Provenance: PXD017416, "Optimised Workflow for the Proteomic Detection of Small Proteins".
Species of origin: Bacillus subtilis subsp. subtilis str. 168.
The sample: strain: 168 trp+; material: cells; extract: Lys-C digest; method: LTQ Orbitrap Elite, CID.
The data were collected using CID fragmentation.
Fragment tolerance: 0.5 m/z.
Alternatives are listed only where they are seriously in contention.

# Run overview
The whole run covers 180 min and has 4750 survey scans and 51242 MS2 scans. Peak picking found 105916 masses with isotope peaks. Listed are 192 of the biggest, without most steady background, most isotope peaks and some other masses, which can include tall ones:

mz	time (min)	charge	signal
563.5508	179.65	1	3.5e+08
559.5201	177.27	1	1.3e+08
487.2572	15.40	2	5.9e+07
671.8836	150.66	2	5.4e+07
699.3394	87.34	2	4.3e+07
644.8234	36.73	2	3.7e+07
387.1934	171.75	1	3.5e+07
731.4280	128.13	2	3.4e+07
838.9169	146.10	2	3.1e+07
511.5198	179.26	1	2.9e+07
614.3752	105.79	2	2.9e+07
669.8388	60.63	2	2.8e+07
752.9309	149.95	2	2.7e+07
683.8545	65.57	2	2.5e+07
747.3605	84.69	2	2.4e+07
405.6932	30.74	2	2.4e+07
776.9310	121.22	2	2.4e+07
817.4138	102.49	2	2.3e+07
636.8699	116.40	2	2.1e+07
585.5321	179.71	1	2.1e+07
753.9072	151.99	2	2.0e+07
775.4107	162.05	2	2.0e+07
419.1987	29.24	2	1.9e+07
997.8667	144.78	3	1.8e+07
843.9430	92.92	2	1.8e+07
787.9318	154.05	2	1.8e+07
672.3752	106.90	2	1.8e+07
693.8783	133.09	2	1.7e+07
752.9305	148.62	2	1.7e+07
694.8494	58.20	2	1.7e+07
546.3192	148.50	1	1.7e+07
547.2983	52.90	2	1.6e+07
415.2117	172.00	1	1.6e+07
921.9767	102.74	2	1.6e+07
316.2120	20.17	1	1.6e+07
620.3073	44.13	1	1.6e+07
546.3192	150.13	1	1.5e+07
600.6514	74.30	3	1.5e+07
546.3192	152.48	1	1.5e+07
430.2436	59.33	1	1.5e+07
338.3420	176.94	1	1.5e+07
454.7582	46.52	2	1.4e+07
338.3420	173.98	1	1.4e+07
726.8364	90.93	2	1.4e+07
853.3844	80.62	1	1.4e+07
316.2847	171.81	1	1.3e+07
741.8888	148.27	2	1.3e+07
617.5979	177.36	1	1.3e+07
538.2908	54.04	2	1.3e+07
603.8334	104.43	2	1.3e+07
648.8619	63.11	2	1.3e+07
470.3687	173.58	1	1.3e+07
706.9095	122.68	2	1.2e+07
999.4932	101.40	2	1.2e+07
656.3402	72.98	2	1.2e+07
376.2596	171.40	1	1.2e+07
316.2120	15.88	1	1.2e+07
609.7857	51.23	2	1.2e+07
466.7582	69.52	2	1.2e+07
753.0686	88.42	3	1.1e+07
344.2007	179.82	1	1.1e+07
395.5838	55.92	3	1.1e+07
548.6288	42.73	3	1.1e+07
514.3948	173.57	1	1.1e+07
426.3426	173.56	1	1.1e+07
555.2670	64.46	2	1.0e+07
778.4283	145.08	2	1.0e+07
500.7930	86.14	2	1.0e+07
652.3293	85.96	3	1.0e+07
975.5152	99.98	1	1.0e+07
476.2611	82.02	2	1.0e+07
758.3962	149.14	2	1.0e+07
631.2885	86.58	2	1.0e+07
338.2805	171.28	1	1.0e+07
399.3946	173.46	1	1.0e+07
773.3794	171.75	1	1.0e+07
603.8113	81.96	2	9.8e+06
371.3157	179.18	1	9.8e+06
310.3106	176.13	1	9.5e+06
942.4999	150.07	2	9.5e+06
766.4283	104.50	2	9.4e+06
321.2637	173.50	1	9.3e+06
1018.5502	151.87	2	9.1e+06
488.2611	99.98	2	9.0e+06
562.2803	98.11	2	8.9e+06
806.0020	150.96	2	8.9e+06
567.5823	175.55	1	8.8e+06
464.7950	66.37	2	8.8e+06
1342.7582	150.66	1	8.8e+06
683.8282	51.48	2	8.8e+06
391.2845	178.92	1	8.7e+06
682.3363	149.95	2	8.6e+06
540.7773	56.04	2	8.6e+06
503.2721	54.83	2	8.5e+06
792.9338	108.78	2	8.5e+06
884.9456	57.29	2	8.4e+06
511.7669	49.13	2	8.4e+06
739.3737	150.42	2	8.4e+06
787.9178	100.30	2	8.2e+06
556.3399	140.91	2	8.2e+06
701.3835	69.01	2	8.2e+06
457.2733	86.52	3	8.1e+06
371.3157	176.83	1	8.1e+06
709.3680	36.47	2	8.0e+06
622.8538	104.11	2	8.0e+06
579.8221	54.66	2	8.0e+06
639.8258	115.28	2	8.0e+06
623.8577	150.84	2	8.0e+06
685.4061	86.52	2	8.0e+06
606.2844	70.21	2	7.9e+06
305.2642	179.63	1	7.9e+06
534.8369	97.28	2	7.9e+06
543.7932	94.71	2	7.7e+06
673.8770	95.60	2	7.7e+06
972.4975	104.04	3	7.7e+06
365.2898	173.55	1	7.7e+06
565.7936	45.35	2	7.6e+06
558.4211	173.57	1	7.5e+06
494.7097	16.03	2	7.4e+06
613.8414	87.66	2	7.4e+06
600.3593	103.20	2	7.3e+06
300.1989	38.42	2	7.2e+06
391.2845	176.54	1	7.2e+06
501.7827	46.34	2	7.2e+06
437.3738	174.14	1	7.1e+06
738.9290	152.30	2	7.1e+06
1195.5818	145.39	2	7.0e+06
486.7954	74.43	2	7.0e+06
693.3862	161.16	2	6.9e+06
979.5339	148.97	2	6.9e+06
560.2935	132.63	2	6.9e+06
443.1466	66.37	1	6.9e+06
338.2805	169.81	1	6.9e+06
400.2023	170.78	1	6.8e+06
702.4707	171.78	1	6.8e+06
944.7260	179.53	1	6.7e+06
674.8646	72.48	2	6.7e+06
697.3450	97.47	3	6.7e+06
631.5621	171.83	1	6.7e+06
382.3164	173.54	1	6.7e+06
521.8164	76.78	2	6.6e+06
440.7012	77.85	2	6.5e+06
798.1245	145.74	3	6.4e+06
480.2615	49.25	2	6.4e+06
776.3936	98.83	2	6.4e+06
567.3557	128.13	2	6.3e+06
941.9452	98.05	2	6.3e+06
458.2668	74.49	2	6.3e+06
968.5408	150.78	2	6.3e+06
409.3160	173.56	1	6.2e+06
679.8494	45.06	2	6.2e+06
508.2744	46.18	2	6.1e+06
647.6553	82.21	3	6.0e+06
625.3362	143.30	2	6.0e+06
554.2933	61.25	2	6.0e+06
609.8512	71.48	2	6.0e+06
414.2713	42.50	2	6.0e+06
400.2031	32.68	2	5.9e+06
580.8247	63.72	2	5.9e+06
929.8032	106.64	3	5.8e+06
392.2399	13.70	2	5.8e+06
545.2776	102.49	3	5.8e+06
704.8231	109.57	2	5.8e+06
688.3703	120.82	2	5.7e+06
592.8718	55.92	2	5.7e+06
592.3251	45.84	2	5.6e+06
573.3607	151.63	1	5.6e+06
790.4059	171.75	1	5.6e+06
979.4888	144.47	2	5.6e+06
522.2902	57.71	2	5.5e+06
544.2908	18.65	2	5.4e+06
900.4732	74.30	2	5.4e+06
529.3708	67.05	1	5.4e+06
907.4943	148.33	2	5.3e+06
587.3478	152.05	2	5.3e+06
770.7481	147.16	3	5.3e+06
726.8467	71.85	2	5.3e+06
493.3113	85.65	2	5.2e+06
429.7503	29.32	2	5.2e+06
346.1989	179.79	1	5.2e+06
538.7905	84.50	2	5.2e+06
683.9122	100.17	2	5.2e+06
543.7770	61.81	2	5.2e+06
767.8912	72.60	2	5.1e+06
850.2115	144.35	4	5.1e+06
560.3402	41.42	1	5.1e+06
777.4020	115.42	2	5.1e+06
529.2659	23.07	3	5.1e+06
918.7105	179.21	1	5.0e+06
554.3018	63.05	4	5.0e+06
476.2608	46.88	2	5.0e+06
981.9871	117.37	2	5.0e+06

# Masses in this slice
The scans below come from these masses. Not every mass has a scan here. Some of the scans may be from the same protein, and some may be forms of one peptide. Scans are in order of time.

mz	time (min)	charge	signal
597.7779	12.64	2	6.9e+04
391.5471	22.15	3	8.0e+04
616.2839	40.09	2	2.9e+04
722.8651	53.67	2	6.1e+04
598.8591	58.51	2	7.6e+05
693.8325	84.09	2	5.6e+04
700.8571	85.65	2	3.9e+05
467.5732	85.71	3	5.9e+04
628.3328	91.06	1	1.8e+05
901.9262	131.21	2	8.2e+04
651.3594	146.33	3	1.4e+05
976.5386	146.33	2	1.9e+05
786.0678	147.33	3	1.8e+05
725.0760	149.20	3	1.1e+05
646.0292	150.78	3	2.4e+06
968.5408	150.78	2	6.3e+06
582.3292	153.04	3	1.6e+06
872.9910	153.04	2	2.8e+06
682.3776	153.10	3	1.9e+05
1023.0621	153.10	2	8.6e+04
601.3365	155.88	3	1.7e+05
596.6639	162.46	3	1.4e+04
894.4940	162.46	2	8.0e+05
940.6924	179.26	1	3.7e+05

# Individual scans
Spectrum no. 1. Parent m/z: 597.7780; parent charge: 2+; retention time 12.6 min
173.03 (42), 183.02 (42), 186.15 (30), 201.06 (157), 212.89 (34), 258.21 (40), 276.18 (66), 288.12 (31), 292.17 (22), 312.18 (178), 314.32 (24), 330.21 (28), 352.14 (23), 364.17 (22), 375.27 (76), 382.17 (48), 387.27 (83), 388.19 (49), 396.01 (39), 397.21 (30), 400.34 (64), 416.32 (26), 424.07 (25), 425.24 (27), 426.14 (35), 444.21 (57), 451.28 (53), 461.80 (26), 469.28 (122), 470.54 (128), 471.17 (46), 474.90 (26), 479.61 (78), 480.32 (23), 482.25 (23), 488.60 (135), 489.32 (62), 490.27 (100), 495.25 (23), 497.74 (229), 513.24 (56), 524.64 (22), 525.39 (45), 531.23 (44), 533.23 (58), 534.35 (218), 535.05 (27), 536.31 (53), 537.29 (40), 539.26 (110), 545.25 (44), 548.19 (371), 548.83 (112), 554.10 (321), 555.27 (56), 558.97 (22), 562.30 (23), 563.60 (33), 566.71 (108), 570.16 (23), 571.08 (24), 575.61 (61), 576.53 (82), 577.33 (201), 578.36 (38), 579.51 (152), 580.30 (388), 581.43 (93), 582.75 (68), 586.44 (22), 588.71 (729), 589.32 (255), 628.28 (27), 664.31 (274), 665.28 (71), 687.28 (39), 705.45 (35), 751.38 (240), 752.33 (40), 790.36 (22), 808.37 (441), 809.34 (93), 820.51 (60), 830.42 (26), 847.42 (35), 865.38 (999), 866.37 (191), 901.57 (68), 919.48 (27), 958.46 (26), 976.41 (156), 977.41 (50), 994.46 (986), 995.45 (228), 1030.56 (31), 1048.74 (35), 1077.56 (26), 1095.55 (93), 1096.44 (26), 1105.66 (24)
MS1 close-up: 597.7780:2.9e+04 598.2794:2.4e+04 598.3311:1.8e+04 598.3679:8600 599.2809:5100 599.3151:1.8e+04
Candidate peptides:
1) VTEGGSSSDVEK (confident)
Peak annotations:
mz,ion
276.18,y2
375.27,y3
490.27,y4
577.33,y5
664.31,y6
751.38,y7
808.37,y8
865.38,y9
994.46,y10
497.74,y10++
1095.55,y11
548.19,y11++
201.06,b2
330.21,b3
387.27,b4
444.21,b5
531.23,b6
705.45,b8
919.48,b10
790.36,y8-H2O
847.42,y9-H2O
976.41,y10-H2O
1077.56,y11-H2O
539.26,y11-H2O++
183.02,b2-H2O
312.18,b3-H2O
426.14,b5-H2O
513.24,b6-H2O
687.28,b8-H2O
588.71,prec-H2O++
578.36,y5 13C
665.28,y6 13C
752.33,y7 13C
809.34,y8 13C
866.37,y9 13C
995.45,y10 13C
1096.44,y11 13C

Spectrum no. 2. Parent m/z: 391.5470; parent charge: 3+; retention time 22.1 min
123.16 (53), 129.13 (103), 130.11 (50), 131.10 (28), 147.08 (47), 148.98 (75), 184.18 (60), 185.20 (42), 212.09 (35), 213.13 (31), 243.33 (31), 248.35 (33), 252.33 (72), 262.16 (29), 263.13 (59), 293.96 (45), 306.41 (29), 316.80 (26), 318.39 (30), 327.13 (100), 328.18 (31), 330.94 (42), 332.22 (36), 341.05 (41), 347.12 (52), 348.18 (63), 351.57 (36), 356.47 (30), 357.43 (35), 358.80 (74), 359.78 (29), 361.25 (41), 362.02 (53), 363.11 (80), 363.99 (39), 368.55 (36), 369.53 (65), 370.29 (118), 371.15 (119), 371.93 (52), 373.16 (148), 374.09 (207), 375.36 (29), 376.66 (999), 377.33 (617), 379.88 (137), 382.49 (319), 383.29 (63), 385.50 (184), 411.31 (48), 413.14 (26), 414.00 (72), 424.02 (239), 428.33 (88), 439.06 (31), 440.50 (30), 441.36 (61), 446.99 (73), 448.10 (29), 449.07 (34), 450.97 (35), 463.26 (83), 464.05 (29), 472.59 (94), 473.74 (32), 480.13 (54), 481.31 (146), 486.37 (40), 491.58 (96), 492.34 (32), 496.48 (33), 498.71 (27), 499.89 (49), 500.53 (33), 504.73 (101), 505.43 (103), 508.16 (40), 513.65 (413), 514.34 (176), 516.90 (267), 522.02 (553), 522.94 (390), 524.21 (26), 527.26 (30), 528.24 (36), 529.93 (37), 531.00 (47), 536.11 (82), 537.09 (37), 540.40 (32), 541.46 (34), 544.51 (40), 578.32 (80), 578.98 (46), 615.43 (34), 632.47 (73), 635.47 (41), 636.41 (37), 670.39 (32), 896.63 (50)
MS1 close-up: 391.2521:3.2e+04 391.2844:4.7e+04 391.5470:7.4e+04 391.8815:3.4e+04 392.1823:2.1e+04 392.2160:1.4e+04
Candidate peptides:
1) QTPVSVNEKK(carb) (tentative)
2) QTPVSVNEK(carb)K (tentative)
Positional isomers that this scan does not fully resolve.
Peak annotations for the leading candidate:
mz,ion
374.09,y6++
424.02,y7++
472.59,y8++
327.13,b3
428.33,b8++
463.26,y8-H2O++
385.50,prec-H2O+++

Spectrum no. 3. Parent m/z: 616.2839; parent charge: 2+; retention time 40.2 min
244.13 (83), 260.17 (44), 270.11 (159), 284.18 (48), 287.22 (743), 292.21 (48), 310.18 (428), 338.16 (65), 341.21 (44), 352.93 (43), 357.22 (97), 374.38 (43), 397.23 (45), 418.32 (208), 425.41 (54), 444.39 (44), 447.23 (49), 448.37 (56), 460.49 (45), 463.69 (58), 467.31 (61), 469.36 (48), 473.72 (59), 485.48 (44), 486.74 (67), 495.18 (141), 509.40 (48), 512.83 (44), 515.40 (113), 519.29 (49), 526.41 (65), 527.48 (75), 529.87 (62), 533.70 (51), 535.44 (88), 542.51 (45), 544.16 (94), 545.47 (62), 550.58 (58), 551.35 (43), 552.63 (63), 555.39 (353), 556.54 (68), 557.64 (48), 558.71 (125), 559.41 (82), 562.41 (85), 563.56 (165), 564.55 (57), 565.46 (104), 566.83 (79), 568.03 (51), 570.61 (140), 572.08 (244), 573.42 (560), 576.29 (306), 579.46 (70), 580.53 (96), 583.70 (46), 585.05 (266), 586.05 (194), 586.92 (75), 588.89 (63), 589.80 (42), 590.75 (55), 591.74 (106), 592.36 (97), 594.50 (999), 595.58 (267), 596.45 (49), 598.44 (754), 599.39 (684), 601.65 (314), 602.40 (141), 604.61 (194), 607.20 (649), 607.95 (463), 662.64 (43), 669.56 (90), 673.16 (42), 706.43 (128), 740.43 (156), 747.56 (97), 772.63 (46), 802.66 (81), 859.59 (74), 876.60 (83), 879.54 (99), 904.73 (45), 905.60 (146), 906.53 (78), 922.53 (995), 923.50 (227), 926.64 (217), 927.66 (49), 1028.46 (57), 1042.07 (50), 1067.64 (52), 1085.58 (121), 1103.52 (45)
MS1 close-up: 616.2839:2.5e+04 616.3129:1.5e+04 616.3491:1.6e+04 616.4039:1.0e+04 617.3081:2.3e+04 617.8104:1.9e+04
Candidate peptides:
1) (carb)-TFREETDYK (tentative)
Peak annotations:
mz,ion
310.18,y2
544.16,y8++
448.37,b3
706.43,b5
922.53,b7
1085.58,b8
607.20,prec-H2O++
923.50,b7 13C

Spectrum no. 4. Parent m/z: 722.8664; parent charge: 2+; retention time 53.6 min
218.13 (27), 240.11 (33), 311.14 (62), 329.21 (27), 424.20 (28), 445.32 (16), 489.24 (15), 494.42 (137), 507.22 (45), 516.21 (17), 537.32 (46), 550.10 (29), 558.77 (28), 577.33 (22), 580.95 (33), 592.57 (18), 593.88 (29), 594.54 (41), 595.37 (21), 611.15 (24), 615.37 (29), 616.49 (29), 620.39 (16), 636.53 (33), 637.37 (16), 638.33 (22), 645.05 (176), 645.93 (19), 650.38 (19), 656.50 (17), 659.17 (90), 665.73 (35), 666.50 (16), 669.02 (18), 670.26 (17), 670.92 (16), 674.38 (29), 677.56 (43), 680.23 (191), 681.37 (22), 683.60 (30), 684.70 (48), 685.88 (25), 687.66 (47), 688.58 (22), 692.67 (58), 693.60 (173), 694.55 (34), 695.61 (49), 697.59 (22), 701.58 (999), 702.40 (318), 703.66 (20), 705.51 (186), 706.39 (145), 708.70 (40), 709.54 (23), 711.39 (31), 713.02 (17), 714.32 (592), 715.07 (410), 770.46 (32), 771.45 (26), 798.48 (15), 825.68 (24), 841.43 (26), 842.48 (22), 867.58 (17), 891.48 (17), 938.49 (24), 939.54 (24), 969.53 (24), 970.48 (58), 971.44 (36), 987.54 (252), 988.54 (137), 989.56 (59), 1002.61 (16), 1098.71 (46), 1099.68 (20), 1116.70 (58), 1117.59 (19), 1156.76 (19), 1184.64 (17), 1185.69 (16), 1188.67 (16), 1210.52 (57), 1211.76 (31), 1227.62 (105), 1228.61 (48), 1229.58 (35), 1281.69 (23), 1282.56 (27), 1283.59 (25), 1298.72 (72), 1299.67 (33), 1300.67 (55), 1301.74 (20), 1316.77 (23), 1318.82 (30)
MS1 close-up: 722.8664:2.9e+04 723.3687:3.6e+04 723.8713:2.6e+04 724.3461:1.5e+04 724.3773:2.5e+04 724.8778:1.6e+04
Candidate peptides:
1) (carb)-LTAEPNRIC(cam)EAK (fairly confident)
Peak annotations:
mz,ion
218.13,y2
507.22,y4
620.39,y5
987.54,y8
494.42,y8++
1116.70,y9
645.05,y11++
938.49,b8
1227.62,b10
1298.72,b11
969.53,y8-H2O
970.48,y8-NH3
240.11,b2-H2O
311.14,b3-H2O
537.32,b5-H2O
1210.52,b10-NH3
1281.69,b11-NH3
714.32,prec-H2O++
971.44,y8-NH3 13C
988.54,y8 13C
1117.59,y9 13C
1228.61,b10 13C
1299.67,b11 13C

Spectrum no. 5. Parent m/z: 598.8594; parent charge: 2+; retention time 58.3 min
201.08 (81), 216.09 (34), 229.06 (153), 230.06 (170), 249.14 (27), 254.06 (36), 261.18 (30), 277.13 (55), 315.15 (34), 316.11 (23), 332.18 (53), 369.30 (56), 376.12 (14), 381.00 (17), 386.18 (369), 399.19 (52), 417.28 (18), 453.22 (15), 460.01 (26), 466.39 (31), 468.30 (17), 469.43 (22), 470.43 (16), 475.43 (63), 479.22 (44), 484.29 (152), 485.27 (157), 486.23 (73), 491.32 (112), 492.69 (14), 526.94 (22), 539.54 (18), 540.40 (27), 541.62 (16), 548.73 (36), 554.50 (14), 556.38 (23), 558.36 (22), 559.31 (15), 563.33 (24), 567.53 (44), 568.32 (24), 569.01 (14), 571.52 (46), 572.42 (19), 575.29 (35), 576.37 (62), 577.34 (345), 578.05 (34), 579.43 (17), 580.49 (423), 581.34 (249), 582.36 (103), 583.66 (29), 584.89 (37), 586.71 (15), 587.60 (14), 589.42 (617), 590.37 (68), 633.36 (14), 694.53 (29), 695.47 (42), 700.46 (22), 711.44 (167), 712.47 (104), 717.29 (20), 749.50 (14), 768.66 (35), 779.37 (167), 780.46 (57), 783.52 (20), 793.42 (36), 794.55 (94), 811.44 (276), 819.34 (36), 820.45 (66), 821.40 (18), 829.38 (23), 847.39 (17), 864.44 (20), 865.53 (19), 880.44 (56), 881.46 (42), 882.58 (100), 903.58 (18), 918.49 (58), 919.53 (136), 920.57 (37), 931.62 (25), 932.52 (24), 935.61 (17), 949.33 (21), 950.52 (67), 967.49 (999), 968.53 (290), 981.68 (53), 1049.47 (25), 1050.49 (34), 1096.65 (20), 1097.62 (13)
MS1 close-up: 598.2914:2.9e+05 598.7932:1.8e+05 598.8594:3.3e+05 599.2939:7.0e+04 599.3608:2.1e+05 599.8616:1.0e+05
Candidate peptides:
1) SQVK(carb)ILVRPN (fairly confident)
Peak annotations:
mz,ion
230.06,y2
386.18,y3
485.27,y4
711.44,y6
882.58,y7
981.68,y8
491.32,y8++
216.09,b2
315.15,b3
811.44,b7
967.49,b8
484.29,b8++
695.47,b6-NH3
793.42,b7-H2O
794.55,b7-NH3
950.52,b8-NH3
783.52,a7
589.42,prec-H2O++
968.53,b8 13C

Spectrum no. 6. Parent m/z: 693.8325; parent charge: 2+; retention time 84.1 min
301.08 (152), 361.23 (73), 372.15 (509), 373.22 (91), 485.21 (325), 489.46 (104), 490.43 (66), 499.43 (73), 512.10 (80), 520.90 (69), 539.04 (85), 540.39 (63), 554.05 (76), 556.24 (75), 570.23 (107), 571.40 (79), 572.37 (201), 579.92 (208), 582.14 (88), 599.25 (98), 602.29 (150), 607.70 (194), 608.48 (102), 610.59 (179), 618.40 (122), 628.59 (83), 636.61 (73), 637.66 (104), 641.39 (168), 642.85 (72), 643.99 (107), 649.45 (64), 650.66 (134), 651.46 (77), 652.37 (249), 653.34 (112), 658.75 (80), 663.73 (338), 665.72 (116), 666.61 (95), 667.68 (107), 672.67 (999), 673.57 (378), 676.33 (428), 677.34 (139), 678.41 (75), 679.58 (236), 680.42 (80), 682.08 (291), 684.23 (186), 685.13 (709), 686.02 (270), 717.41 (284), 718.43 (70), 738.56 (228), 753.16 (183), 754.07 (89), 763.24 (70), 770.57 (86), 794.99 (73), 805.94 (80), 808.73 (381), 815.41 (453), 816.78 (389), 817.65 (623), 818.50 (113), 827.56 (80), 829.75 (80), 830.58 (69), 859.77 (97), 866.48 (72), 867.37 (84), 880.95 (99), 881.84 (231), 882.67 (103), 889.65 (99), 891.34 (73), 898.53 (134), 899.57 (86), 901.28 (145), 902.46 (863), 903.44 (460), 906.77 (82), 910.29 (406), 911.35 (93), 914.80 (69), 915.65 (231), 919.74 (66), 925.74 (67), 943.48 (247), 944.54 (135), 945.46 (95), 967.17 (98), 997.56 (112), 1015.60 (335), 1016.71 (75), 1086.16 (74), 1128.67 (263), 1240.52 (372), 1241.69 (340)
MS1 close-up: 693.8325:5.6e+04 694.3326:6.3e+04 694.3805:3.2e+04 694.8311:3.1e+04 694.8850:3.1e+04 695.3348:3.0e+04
Candidate peptides:
1) (carb)-EQALSYYQDVK (fairly confident)
Peak annotations:
mz,ion
361.23,y3
652.37,y5
815.41,y6
902.46,y7
1015.60,y8
301.08,b2
372.15,b3
485.21,b4
572.37,b5
898.53,b7
1240.52,b10
997.56,y8-H2O
717.41,b6-H2O
685.13,prec-H2O++
373.22,b3 13C
653.34,y5 13C
899.57,b7 13C
903.44,y7 13C
1016.71,y8 13C
1241.69,b10 13C

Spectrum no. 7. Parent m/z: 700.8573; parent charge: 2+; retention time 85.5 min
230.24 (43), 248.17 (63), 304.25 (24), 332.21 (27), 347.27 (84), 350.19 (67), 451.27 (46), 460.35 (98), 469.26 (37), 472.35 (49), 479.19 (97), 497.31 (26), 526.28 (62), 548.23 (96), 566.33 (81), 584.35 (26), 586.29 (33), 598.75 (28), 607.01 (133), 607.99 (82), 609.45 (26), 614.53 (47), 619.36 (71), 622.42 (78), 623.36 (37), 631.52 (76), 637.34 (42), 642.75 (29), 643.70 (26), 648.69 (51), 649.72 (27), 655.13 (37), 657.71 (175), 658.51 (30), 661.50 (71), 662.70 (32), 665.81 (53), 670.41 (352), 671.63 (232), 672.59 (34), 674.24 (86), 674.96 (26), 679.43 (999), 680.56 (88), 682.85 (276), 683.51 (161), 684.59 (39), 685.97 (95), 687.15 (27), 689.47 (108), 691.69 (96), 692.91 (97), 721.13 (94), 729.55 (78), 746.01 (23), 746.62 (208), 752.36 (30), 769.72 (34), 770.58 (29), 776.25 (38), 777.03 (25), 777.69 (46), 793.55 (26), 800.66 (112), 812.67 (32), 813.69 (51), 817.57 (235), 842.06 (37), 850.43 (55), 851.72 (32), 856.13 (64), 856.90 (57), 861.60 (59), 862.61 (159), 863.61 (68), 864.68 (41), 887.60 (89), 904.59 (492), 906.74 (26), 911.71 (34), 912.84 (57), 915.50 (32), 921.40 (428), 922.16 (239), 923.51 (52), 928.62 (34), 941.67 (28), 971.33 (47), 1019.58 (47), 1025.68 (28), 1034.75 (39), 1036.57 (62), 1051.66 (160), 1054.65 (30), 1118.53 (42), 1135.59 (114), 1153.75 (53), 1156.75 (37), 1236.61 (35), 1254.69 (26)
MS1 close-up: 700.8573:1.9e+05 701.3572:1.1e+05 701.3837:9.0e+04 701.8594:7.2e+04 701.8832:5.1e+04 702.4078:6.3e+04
Candidate peptides:
1) EGYFSADK(carb)LVTK (fairly confident)
Peak annotations:
mz,ion
248.17,y2
347.27,y3
460.35,y4
631.52,y5
746.62,y6
817.57,y7
904.59,y8
1051.66,y9
350.19,b3
497.31,b4
584.35,b5
1054.65,b9
1153.75,b10
230.24,y2-H2O
614.53,y5-NH3
729.55,y6-NH3
887.60,y8-NH3
332.21,b3-H2O
479.19,b4-H2O
566.33,b5-H2O
637.34,b6-H2O
752.36,b7-H2O
923.51,b8-H2O
1036.57,b9-H2O
1135.59,b10-H2O
1236.61,b11-H2O
469.26,a4

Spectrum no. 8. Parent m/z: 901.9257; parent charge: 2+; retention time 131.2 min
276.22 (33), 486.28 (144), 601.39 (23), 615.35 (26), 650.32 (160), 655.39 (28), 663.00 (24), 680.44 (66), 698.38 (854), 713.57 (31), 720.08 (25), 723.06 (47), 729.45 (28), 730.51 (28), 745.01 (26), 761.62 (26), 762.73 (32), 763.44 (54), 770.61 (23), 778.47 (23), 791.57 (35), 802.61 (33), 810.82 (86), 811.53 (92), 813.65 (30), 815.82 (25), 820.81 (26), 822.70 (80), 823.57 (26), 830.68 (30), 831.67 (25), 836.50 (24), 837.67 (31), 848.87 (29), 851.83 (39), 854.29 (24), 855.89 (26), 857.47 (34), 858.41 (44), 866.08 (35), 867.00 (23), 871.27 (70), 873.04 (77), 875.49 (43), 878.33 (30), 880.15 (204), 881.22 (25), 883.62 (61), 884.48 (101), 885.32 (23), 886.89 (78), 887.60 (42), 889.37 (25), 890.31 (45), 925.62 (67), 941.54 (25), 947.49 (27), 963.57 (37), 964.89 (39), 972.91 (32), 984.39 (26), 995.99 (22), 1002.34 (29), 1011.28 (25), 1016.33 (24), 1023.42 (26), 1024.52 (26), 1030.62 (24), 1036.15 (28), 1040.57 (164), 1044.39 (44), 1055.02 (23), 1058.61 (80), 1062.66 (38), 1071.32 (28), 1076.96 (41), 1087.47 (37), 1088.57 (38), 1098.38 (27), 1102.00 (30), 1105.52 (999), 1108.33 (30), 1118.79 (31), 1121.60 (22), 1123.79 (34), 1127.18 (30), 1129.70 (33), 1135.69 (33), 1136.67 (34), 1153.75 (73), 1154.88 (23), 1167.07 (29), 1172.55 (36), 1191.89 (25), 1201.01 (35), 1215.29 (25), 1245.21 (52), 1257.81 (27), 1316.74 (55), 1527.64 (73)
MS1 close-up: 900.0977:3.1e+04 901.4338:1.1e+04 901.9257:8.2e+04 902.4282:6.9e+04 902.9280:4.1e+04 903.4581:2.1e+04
Candidate peptides:
1) (carb)-DAEQYLDNIPDPIEK (fairly confident)
Peak annotations:
mz,ion
276.22,y2
486.28,y4
601.39,y5
698.38,y6
811.53,y7
925.62,y8
1040.57,y9
1153.75,y10
1316.74,y11
822.70,y14++
650.32,b5
763.44,b6
878.33,b7
1105.52,b9
1527.64,b13
680.44,y6-H2O
1135.69,y10-H2O
1136.67,y10-NH3
1087.47,b9-H2O
1088.57,b9-NH3
1154.88,y10 13C

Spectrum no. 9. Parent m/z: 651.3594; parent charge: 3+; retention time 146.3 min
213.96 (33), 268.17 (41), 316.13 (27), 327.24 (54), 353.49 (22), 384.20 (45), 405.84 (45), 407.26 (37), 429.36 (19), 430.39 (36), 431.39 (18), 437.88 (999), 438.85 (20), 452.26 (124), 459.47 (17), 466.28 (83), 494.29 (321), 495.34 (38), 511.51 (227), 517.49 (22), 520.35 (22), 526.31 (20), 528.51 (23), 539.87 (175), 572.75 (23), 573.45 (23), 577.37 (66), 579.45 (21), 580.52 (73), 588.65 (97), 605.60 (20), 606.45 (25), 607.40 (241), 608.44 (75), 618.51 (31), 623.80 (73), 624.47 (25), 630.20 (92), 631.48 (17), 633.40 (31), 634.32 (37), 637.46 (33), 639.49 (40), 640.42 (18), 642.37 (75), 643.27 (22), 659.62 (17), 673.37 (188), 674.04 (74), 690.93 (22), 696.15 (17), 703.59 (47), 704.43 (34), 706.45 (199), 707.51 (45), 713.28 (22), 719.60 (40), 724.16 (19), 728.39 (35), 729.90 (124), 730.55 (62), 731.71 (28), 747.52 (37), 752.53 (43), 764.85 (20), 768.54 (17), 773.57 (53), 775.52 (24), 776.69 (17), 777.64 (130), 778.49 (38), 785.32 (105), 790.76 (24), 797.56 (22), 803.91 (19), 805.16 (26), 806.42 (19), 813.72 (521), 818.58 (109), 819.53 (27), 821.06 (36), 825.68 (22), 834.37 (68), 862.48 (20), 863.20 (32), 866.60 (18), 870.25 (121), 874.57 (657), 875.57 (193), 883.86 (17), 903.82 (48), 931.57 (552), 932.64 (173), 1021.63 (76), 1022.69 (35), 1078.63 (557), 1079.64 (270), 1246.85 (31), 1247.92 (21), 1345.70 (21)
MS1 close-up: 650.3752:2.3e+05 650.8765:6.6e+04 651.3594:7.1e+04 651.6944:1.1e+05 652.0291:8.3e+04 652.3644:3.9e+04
Candidate peptides:
1) (carb)-GIIGYRDIFPAVLSLM(ox)K (fairly confident)
Peak annotations:
mz,ion
407.26,y3
494.29,y4
607.40,y5
706.45,y6
777.64,y7
874.57,y8
437.88,y8++
1021.63,y9
511.51,y9++
785.32,y13++
813.72,y14++
870.25,y15++
327.24,b3
384.20,b4
818.58,b7
931.57,b8
466.28,b8++
1078.63,b9
539.87,b9++
588.65,b10++
1246.85,b11
1345.70,b12
673.37,b12++
729.90,b13++
773.57,b14++
495.34,y4 13C
608.44,y5 13C
707.51,y6 13C
778.49,y7 13C
819.53,b7 13C
875.57,y8 13C
932.64,b8 13C
1022.69,y9 13C
1079.64,b9 13C
1247.92,b11 13C

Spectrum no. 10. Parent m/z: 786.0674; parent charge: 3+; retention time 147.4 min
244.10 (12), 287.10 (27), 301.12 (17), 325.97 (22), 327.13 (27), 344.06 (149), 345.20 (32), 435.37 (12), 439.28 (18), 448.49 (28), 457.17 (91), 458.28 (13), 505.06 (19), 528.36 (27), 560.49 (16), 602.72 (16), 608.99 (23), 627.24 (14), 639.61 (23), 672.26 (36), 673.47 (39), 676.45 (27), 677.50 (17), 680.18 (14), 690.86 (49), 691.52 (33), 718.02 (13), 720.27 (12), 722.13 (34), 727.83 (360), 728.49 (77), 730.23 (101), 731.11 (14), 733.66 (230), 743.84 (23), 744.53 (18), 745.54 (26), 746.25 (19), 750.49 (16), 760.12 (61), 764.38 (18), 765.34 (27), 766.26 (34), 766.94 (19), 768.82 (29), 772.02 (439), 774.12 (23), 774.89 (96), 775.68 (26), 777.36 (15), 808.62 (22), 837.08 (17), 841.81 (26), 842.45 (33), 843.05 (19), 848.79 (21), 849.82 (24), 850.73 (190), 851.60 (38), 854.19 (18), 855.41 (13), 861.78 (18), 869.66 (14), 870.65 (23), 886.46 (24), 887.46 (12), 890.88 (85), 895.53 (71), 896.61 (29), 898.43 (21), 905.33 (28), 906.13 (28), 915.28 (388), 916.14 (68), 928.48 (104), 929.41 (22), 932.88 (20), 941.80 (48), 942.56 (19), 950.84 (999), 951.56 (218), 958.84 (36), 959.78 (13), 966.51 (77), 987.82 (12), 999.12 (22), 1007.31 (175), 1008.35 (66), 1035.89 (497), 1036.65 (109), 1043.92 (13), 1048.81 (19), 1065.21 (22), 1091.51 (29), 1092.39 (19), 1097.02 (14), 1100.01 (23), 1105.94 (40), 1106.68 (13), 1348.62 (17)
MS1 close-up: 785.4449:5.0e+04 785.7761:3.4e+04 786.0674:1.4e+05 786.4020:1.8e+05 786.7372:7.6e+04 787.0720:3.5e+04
Candidate peptides:
1) (carb)-DQGLAEQILEHAISTFQREK (leaning)
Peak annotations:
mz,ion
895.53,y7
608.99,y10++
673.47,y11++
730.23,y12++
850.73,y14++
915.28,y15++
950.84,y16++
1007.31,y17++
1035.89,y18++
733.66,y19+++
287.10,b2
344.06,b3
457.17,b4
528.36,b5
898.43,b8
774.89,b14++
325.97,b3-H2O
327.13,b3-NH3
458.28,b4 13C
896.61,y7 13C

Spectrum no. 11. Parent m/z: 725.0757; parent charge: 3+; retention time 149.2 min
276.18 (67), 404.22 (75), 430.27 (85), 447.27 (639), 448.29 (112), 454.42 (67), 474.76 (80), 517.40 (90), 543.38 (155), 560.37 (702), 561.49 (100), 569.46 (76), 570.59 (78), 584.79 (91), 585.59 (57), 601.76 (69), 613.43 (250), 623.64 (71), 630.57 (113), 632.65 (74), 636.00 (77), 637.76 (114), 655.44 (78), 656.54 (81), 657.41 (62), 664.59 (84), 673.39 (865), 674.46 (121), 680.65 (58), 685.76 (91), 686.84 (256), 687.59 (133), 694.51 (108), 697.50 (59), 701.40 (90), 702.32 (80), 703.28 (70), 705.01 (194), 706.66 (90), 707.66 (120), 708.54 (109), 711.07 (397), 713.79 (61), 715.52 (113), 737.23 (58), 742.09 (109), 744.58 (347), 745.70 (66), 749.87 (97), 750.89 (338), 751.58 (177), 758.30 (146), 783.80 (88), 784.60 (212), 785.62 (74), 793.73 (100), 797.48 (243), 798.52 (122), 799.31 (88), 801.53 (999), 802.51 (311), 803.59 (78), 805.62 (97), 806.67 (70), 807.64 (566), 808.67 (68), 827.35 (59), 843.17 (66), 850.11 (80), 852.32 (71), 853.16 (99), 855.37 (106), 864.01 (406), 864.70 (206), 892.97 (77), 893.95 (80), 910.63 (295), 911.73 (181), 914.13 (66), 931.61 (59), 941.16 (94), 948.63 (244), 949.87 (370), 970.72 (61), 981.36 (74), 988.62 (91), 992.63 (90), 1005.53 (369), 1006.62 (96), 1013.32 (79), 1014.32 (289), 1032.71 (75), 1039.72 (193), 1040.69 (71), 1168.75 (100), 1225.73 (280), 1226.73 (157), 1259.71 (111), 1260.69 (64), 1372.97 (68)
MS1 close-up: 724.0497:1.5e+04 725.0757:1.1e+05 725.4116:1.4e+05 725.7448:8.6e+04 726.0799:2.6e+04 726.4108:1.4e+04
Candidate peptides:
1) KIVLDDLIEEGFGALIK(carb)EK (fairly confident)
Peak annotations:
mz,ion
276.18,y2
447.27,y3
560.37,y4
673.39,y5
744.58,y6
801.53,y7
948.63,y8
1005.53,y9
454.42,b4
569.46,b5
797.48,b7
910.63,b8
1039.72,b9
1168.75,b10
584.79,b10++
1225.73,b11
613.43,b11++
686.84,b12++
715.52,b13++
750.89,b14++
807.64,b15++
864.01,b16++
949.87,b17++
430.27,y3-NH3
543.38,y4-NH3
655.44,y5-H2O
931.61,y8-NH3
988.62,y9-NH3
706.66,b13-H2O++
742.09,b14-H2O++
656.54,y5-NH3 or a6
1014.32,b18++ or y18-H2O++
448.29,y3 13C
561.49,y4 13C
674.46,y5 13C
798.52,b7 13C
802.51,y7 13C
911.73,b8 13C
1006.62,y9 13C
1040.69,b9 13C
1226.73,b11 13C

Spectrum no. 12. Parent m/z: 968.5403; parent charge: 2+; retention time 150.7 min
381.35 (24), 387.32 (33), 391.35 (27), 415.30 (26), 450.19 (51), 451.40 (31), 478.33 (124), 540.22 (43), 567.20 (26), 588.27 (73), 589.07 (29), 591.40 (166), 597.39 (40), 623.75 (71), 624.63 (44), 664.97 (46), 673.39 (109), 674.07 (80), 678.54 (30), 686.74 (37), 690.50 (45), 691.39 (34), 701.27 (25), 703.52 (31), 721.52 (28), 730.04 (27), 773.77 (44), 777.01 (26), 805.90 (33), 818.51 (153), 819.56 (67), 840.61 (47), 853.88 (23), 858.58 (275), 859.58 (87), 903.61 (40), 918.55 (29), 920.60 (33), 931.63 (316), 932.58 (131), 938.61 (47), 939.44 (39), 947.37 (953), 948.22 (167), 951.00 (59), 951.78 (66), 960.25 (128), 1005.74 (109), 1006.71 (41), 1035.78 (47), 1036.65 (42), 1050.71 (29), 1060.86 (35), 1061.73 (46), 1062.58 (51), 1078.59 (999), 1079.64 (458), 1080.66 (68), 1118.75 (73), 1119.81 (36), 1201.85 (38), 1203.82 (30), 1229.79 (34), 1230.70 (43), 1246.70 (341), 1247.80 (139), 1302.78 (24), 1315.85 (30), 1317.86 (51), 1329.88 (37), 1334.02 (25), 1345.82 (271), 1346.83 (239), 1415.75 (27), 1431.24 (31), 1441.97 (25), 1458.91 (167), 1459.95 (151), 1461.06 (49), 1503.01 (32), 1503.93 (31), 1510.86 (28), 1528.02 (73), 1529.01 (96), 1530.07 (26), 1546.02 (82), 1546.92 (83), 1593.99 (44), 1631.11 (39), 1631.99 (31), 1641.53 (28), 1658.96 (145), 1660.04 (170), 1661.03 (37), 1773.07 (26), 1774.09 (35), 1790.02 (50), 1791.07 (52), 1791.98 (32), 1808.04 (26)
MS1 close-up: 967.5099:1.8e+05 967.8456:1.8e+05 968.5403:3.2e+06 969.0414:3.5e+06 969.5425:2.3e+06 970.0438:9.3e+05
Relative to scan 9, this peptide measures about 15.99 Da lighter. Shared peaks include that scan's b7, b8, b9, b11 and b12. Shifted by that mass: scan 9's y3 to 391.35, y4 to 478.33, y5 to 591.40, y6 to 690.50, y8 to 858.58.
Candidate peptides:
1) (carb)-GIIGYRDIFPAVLSLMK (fairly confident)
Peak annotations:
mz,ion
391.35,y3
478.33,y4
591.40,y5
690.50,y6
858.58,y8
1005.74,y9
1118.75,y10
777.01,y13++
918.55,y16++
703.52,b6
818.51,b7
931.63,b8
1078.59,b9
1246.70,b11
1345.82,b12
1458.91,b13
1546.02,b14
1658.96,b15
1790.02,b16
840.61,y8-H2O
1229.79,b11-NH3
1529.01,b14-NH3
1773.07,b16-NH3
903.61,a8
673.39,y6-NH3 or b12++
819.56,b7 13C
859.58,y8 13C
932.58,b8 13C
1006.71,y9 13C
1079.64,b9 13C
1119.81,y10 13C
1247.80,b11 13C
1346.83,b12 13C
1459.95,b13 13C
1530.07,b14-NH3 13C
1546.92,b14 13C
1660.04,b15 13C
1774.09,b16-NH3 13C
1791.07,b16 13C

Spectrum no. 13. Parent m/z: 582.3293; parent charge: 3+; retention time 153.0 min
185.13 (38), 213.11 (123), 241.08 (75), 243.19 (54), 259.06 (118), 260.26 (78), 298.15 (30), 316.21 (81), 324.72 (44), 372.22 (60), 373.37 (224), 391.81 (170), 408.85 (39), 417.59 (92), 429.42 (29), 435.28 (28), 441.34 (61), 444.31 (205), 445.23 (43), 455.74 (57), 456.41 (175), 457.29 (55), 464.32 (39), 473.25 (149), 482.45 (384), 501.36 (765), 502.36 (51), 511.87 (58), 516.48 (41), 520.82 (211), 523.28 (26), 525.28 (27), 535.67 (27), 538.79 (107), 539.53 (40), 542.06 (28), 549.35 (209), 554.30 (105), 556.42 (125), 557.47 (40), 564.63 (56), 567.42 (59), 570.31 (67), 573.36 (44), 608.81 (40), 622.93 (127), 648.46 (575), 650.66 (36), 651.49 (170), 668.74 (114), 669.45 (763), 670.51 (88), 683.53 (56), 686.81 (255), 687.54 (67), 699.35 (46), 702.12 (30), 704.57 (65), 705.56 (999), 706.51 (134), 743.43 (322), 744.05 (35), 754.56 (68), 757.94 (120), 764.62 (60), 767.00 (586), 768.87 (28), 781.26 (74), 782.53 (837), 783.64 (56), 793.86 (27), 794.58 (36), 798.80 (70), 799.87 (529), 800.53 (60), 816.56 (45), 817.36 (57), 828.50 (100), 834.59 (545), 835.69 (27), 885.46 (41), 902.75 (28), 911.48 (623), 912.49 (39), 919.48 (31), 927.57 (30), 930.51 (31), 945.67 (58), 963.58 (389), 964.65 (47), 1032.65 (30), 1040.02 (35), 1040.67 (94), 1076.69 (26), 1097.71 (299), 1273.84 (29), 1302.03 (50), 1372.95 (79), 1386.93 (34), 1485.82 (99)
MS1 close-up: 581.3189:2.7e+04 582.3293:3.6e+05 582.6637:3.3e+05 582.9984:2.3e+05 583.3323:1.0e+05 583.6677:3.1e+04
Candidate peptides:
1) IVLDDLIEEGFGALIK (confident)
Peak annotations:
mz,ion
373.37,y3
444.31,y4
501.36,y5
648.46,y6
705.56,y7
834.59,y8
417.59,y8++
963.58,y9
482.45,y9++
1076.69,y10
538.79,y10++
767.00,y14++
213.11,b2
441.34,b4
556.42,b5
669.45,b6
782.53,b7
391.81,b7++
911.48,b8
456.41,b8++
1040.67,b9
520.82,b9++
1097.71,b10
549.35,b10++
622.93,b11++
1372.95,b13
686.81,b13++
1485.82,b14
743.43,b14++
799.87,b15++
243.19,y2-NH3
473.25,y9-H2O++
757.94,y14-H2O++
185.13,a2
651.49,b12++ or b6-H2O
445.23,y4 13C
502.36,y5 13C
557.47,b5 13C
670.51,b6 13C
706.51,y7 13C
783.64,b7 13C
835.69,y8 13C
912.49,b8 13C
964.65,y9 13C

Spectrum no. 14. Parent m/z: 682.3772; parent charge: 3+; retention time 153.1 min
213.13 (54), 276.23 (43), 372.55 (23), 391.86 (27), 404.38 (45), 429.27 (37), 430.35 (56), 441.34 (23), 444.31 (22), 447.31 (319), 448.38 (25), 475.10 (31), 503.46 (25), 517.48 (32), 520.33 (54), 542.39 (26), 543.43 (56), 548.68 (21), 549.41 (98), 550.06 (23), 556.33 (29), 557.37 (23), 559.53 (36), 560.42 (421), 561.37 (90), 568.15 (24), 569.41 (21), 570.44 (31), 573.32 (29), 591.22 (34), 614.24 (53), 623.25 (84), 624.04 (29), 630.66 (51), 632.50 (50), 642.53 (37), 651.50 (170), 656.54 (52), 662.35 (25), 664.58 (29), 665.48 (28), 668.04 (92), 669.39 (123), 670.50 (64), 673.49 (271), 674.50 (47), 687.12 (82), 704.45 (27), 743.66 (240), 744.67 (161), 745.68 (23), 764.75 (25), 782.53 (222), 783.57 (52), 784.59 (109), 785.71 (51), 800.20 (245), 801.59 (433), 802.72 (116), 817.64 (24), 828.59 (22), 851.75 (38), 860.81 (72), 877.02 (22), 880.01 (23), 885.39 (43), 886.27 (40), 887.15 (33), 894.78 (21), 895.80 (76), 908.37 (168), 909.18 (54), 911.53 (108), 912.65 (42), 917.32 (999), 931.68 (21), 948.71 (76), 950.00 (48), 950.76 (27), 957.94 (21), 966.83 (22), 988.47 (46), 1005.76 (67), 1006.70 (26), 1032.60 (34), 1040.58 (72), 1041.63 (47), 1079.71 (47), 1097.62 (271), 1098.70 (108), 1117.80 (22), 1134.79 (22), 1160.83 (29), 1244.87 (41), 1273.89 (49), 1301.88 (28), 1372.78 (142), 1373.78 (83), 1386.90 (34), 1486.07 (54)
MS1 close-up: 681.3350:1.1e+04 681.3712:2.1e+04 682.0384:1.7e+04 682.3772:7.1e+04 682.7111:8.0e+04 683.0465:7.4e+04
Compared with scan 11, this peptide measures about 128.10 Da lighter. Shared peaks include that scan's y2, y3, y4, y5, y7, y8 and y9. Shifted by that mass: scan 11's b5 to 441.34 (b4 here), b7 to 669.39 (b6 here), b8 to 782.53 (b7 here), b9 to 911.53 (b8 here), b10 to 1040.58 (b9 here).
Candidate peptides:
1) IVLDDLIEEGFGALIK(carb)EK (fairly confident)
Peak annotations:
mz,ion
276.23,y2
447.31,y3
560.42,y4
673.49,y5
801.59,y7
948.71,y8
1005.76,y9
503.46,y9++
1134.79,y10
632.50,y11++
917.32,y16++
213.13,b2
441.34,b4
556.33,b5
669.39,b6
782.53,b7
911.53,b8
1040.58,b9
1097.62,b10
549.41,b10++
1372.78,b13
687.12,b13++
743.66,b14++
800.20,b15++
429.27,y3-H2O
542.39,y4-H2O
784.59,y7-NH3
623.25,b11++ or y11-H2O++
651.50,b12++ or b6-H2O
908.37,y16-H2O++ or y16-NH3++
448.38,y3 13C
561.37,y4 13C
670.50,b6 13C
674.50,y5 13C
785.71,y7-NH3 13C
802.72,y7 13C
912.65,b8 13C
1006.70,y9 13C
1041.63,b9 13C
1098.70,b10 13C
1373.78,b13 13C

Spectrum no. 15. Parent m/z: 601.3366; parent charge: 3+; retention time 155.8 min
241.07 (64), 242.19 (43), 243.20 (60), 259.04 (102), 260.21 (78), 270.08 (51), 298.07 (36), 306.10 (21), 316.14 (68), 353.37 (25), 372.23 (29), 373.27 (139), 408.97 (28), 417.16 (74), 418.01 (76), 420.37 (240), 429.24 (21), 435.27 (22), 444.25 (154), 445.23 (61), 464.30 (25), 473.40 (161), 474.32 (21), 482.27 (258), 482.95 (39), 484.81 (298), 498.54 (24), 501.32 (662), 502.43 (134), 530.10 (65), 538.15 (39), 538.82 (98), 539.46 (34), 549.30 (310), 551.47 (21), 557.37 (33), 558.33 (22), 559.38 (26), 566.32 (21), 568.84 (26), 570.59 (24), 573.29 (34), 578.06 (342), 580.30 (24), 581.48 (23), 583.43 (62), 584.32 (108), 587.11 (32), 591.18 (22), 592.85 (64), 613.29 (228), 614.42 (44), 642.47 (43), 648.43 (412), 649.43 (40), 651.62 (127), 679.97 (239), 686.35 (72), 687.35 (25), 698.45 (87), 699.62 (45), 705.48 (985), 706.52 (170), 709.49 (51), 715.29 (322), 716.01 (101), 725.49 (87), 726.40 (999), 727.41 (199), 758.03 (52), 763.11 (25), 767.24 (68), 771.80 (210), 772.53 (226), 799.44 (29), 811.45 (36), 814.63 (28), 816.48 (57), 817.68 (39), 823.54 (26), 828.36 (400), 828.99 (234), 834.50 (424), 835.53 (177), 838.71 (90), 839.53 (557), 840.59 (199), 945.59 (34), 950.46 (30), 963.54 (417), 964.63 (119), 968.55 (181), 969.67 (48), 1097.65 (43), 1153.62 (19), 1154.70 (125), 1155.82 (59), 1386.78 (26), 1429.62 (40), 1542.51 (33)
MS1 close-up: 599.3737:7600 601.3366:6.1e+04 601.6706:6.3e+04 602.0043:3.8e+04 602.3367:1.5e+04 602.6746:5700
Against scan 13, this peptide measures about 57.02 Da heavier. Recurring here: scan 13's y5, y6, y7, y8, y8++, y9, y9++ and y10++. Shifted by that mass, divided by the ion's charge: scan 13's b5 to 613.29, b6 to 726.40, b7 to 839.53, b7++ to 420.37, b8 to 968.55.
Candidate peptides:
1) (cam)-IVLDDLIEEGFGALIK (leaning)
Peak annotations:
mz,ion
373.27,y3
444.25,y4
501.32,y5
648.43,y6
705.48,y7
834.50,y8
418.01,y8++
963.54,y9
482.27,y9++
538.82,y10++
613.29,b5
726.40,b6
839.53,b7
420.37,b7++
968.55,b8
484.81,b8++
1097.65,b9
549.30,b9++
1154.70,b10
578.06,b10++
651.62,b11++
679.97,b12++
715.29,b13++
771.80,b14++
828.36,b15++
243.20,y2-NH3
473.40,y9-H2O++
568.84,b10-H2O++
698.45,a6
445.23,y4 13C
502.43,y5 13C
614.42,b5 13C
649.43,y6 13C
706.52,y7 13C
727.41,b6 13C
835.53,y8 13C
840.59,b7 13C
964.63,y9 13C
969.67,b8 13C
1155.82,b10 13C

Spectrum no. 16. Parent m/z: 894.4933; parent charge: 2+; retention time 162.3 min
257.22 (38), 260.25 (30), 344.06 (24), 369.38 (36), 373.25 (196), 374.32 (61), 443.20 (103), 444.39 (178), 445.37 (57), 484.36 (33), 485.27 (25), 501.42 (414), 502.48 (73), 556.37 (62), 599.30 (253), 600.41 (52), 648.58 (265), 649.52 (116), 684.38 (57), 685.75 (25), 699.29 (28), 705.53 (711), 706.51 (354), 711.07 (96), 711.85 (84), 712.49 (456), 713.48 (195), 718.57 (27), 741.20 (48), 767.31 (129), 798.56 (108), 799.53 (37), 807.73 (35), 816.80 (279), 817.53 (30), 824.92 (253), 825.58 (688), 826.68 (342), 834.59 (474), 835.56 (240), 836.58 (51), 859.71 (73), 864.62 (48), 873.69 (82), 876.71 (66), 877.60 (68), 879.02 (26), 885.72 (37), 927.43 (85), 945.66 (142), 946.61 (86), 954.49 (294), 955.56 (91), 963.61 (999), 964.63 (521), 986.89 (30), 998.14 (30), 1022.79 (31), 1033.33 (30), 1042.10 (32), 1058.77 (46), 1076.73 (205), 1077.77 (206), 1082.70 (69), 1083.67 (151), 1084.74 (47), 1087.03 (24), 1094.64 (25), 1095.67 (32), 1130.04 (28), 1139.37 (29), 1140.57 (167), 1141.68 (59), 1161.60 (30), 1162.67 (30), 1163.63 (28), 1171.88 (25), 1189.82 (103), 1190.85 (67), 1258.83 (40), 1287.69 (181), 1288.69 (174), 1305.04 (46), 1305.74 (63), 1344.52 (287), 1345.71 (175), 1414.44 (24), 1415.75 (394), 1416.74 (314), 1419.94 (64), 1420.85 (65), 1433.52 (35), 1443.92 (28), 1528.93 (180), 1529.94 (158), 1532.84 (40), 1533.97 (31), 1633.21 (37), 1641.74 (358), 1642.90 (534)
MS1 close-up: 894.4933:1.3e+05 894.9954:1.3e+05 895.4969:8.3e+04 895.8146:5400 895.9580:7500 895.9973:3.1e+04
Against scan 13, this peptide measures about 43.01 Da heavier. The peaks in common include scan 13's y4, y5, y6, y7, y8, y9, y10 and y14++. Moved by the same mass: that scan's b5 to 599.30, b6 to 712.49, b7 to 825.58, b8 to 954.49, b9 to 1083.67.
Candidate peptides:
1) (carb)-IVLDDLIEEGFGALIK (fairly confident)
Peak annotations:
mz,ion
260.25,y2
373.25,y3
444.39,y4
501.42,y5
648.58,y6
705.53,y7
834.59,y8
963.61,y9
1076.73,y10
1189.82,y11
1419.94,y13
1532.84,y14
767.31,y14++
816.80,y15++
369.38,b3
599.30,b5
712.49,b6
825.58,b7
954.49,b8
1083.67,b9
1140.57,b10
1287.69,b11
1415.75,b13
1528.93,b14
817.53,y8-NH3
945.66,y9-H2O
684.38,a6
885.72,prec-H2O++
374.32,y3 13C
445.37,y4 13C
502.48,y5 13C
600.41,b5 13C
649.52,y6 13C
706.51,y7 13C
713.48,b6 13C
826.68,b7 13C
835.56,y8 13C
955.56,b8 13C
964.63,y9 13C
1084.74,b9 13C
1141.68,b10 13C
1190.85,y11 13C
1288.69,b11 13C
1416.74,b13 13C
1420.85,y13 13C
1529.94,b14 13C
1533.97,y14 13C

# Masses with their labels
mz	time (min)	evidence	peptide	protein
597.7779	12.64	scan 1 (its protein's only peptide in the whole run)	VTEGGSSSDVEK	yrrS (rests on one peptide)
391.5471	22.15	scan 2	QTPVSVNEKK(carb) (site uncertain)	ypiB
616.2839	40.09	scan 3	(carb)-TFREETDYK (uncertain)	rapG, if the peptide is right
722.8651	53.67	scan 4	(carb)-LTAEPNRIC(cam)EAK	rapG
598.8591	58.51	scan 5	SQVK(carb)ILVRPN	bdhA
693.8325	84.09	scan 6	(carb)-EQALSYYQDVK	rapG
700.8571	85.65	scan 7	EGYFSADK(carb)LVTK	bdhA
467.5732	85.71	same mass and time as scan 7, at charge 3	EGYFSADK(carb)LVTK	bdhA
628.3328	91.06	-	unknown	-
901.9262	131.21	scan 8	(carb)-DAEQYLDNIPDPIEK	rapG
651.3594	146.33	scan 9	(carb)-GIIGYRDIFPAVLSLM(ox)K	bdhA
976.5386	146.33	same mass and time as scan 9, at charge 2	(carb)-GIIGYRDIFPAVLSLM(ox)K	bdhA
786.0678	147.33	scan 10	(carb)-DQGLAEQILEHAISTFQREK (uncertain)	ypiB, if the peptide is right
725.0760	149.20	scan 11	KIVLDDLIEEGFGALIK(carb)EK	bdhA
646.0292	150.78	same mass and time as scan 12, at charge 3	(carb)-GIIGYRDIFPAVLSLMK	bdhA
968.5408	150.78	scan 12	(carb)-GIIGYRDIFPAVLSLMK	bdhA
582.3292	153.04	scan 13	IVLDDLIEEGFGALIK	bdhA
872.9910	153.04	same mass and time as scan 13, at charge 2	IVLDDLIEEGFGALIK	bdhA
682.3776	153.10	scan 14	IVLDDLIEEGFGALIK(carb)EK	bdhA
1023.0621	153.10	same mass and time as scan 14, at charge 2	IVLDDLIEEGFGALIK(carb)EK	bdhA
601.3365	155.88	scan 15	(cam)-IVLDDLIEEGFGALIK (uncertain)	bdhA, if the peptide is right
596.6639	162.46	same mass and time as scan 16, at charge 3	(carb)-IVLDDLIEEGFGALIK	bdhA
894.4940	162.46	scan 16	(carb)-IVLDDLIEEGFGALIK	bdhA
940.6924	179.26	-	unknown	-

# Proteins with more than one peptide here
- Scans 4, 6 and 8: 3 peptides of Regulatory protein RapG (rapG, O32294). These scans cover residues 113-127, 265-275 and 278-289 of its 365 residues. Scan 3 may belong here too.
- Scans 5, 7, 9, 11, 12, 13, 14 and 16: 6 peptides of (R,R)-butanediol dehydrogenase (bdhA, O34788). These scans cover residues 289-346 of its 346 residues. Scan 15 may belong here too.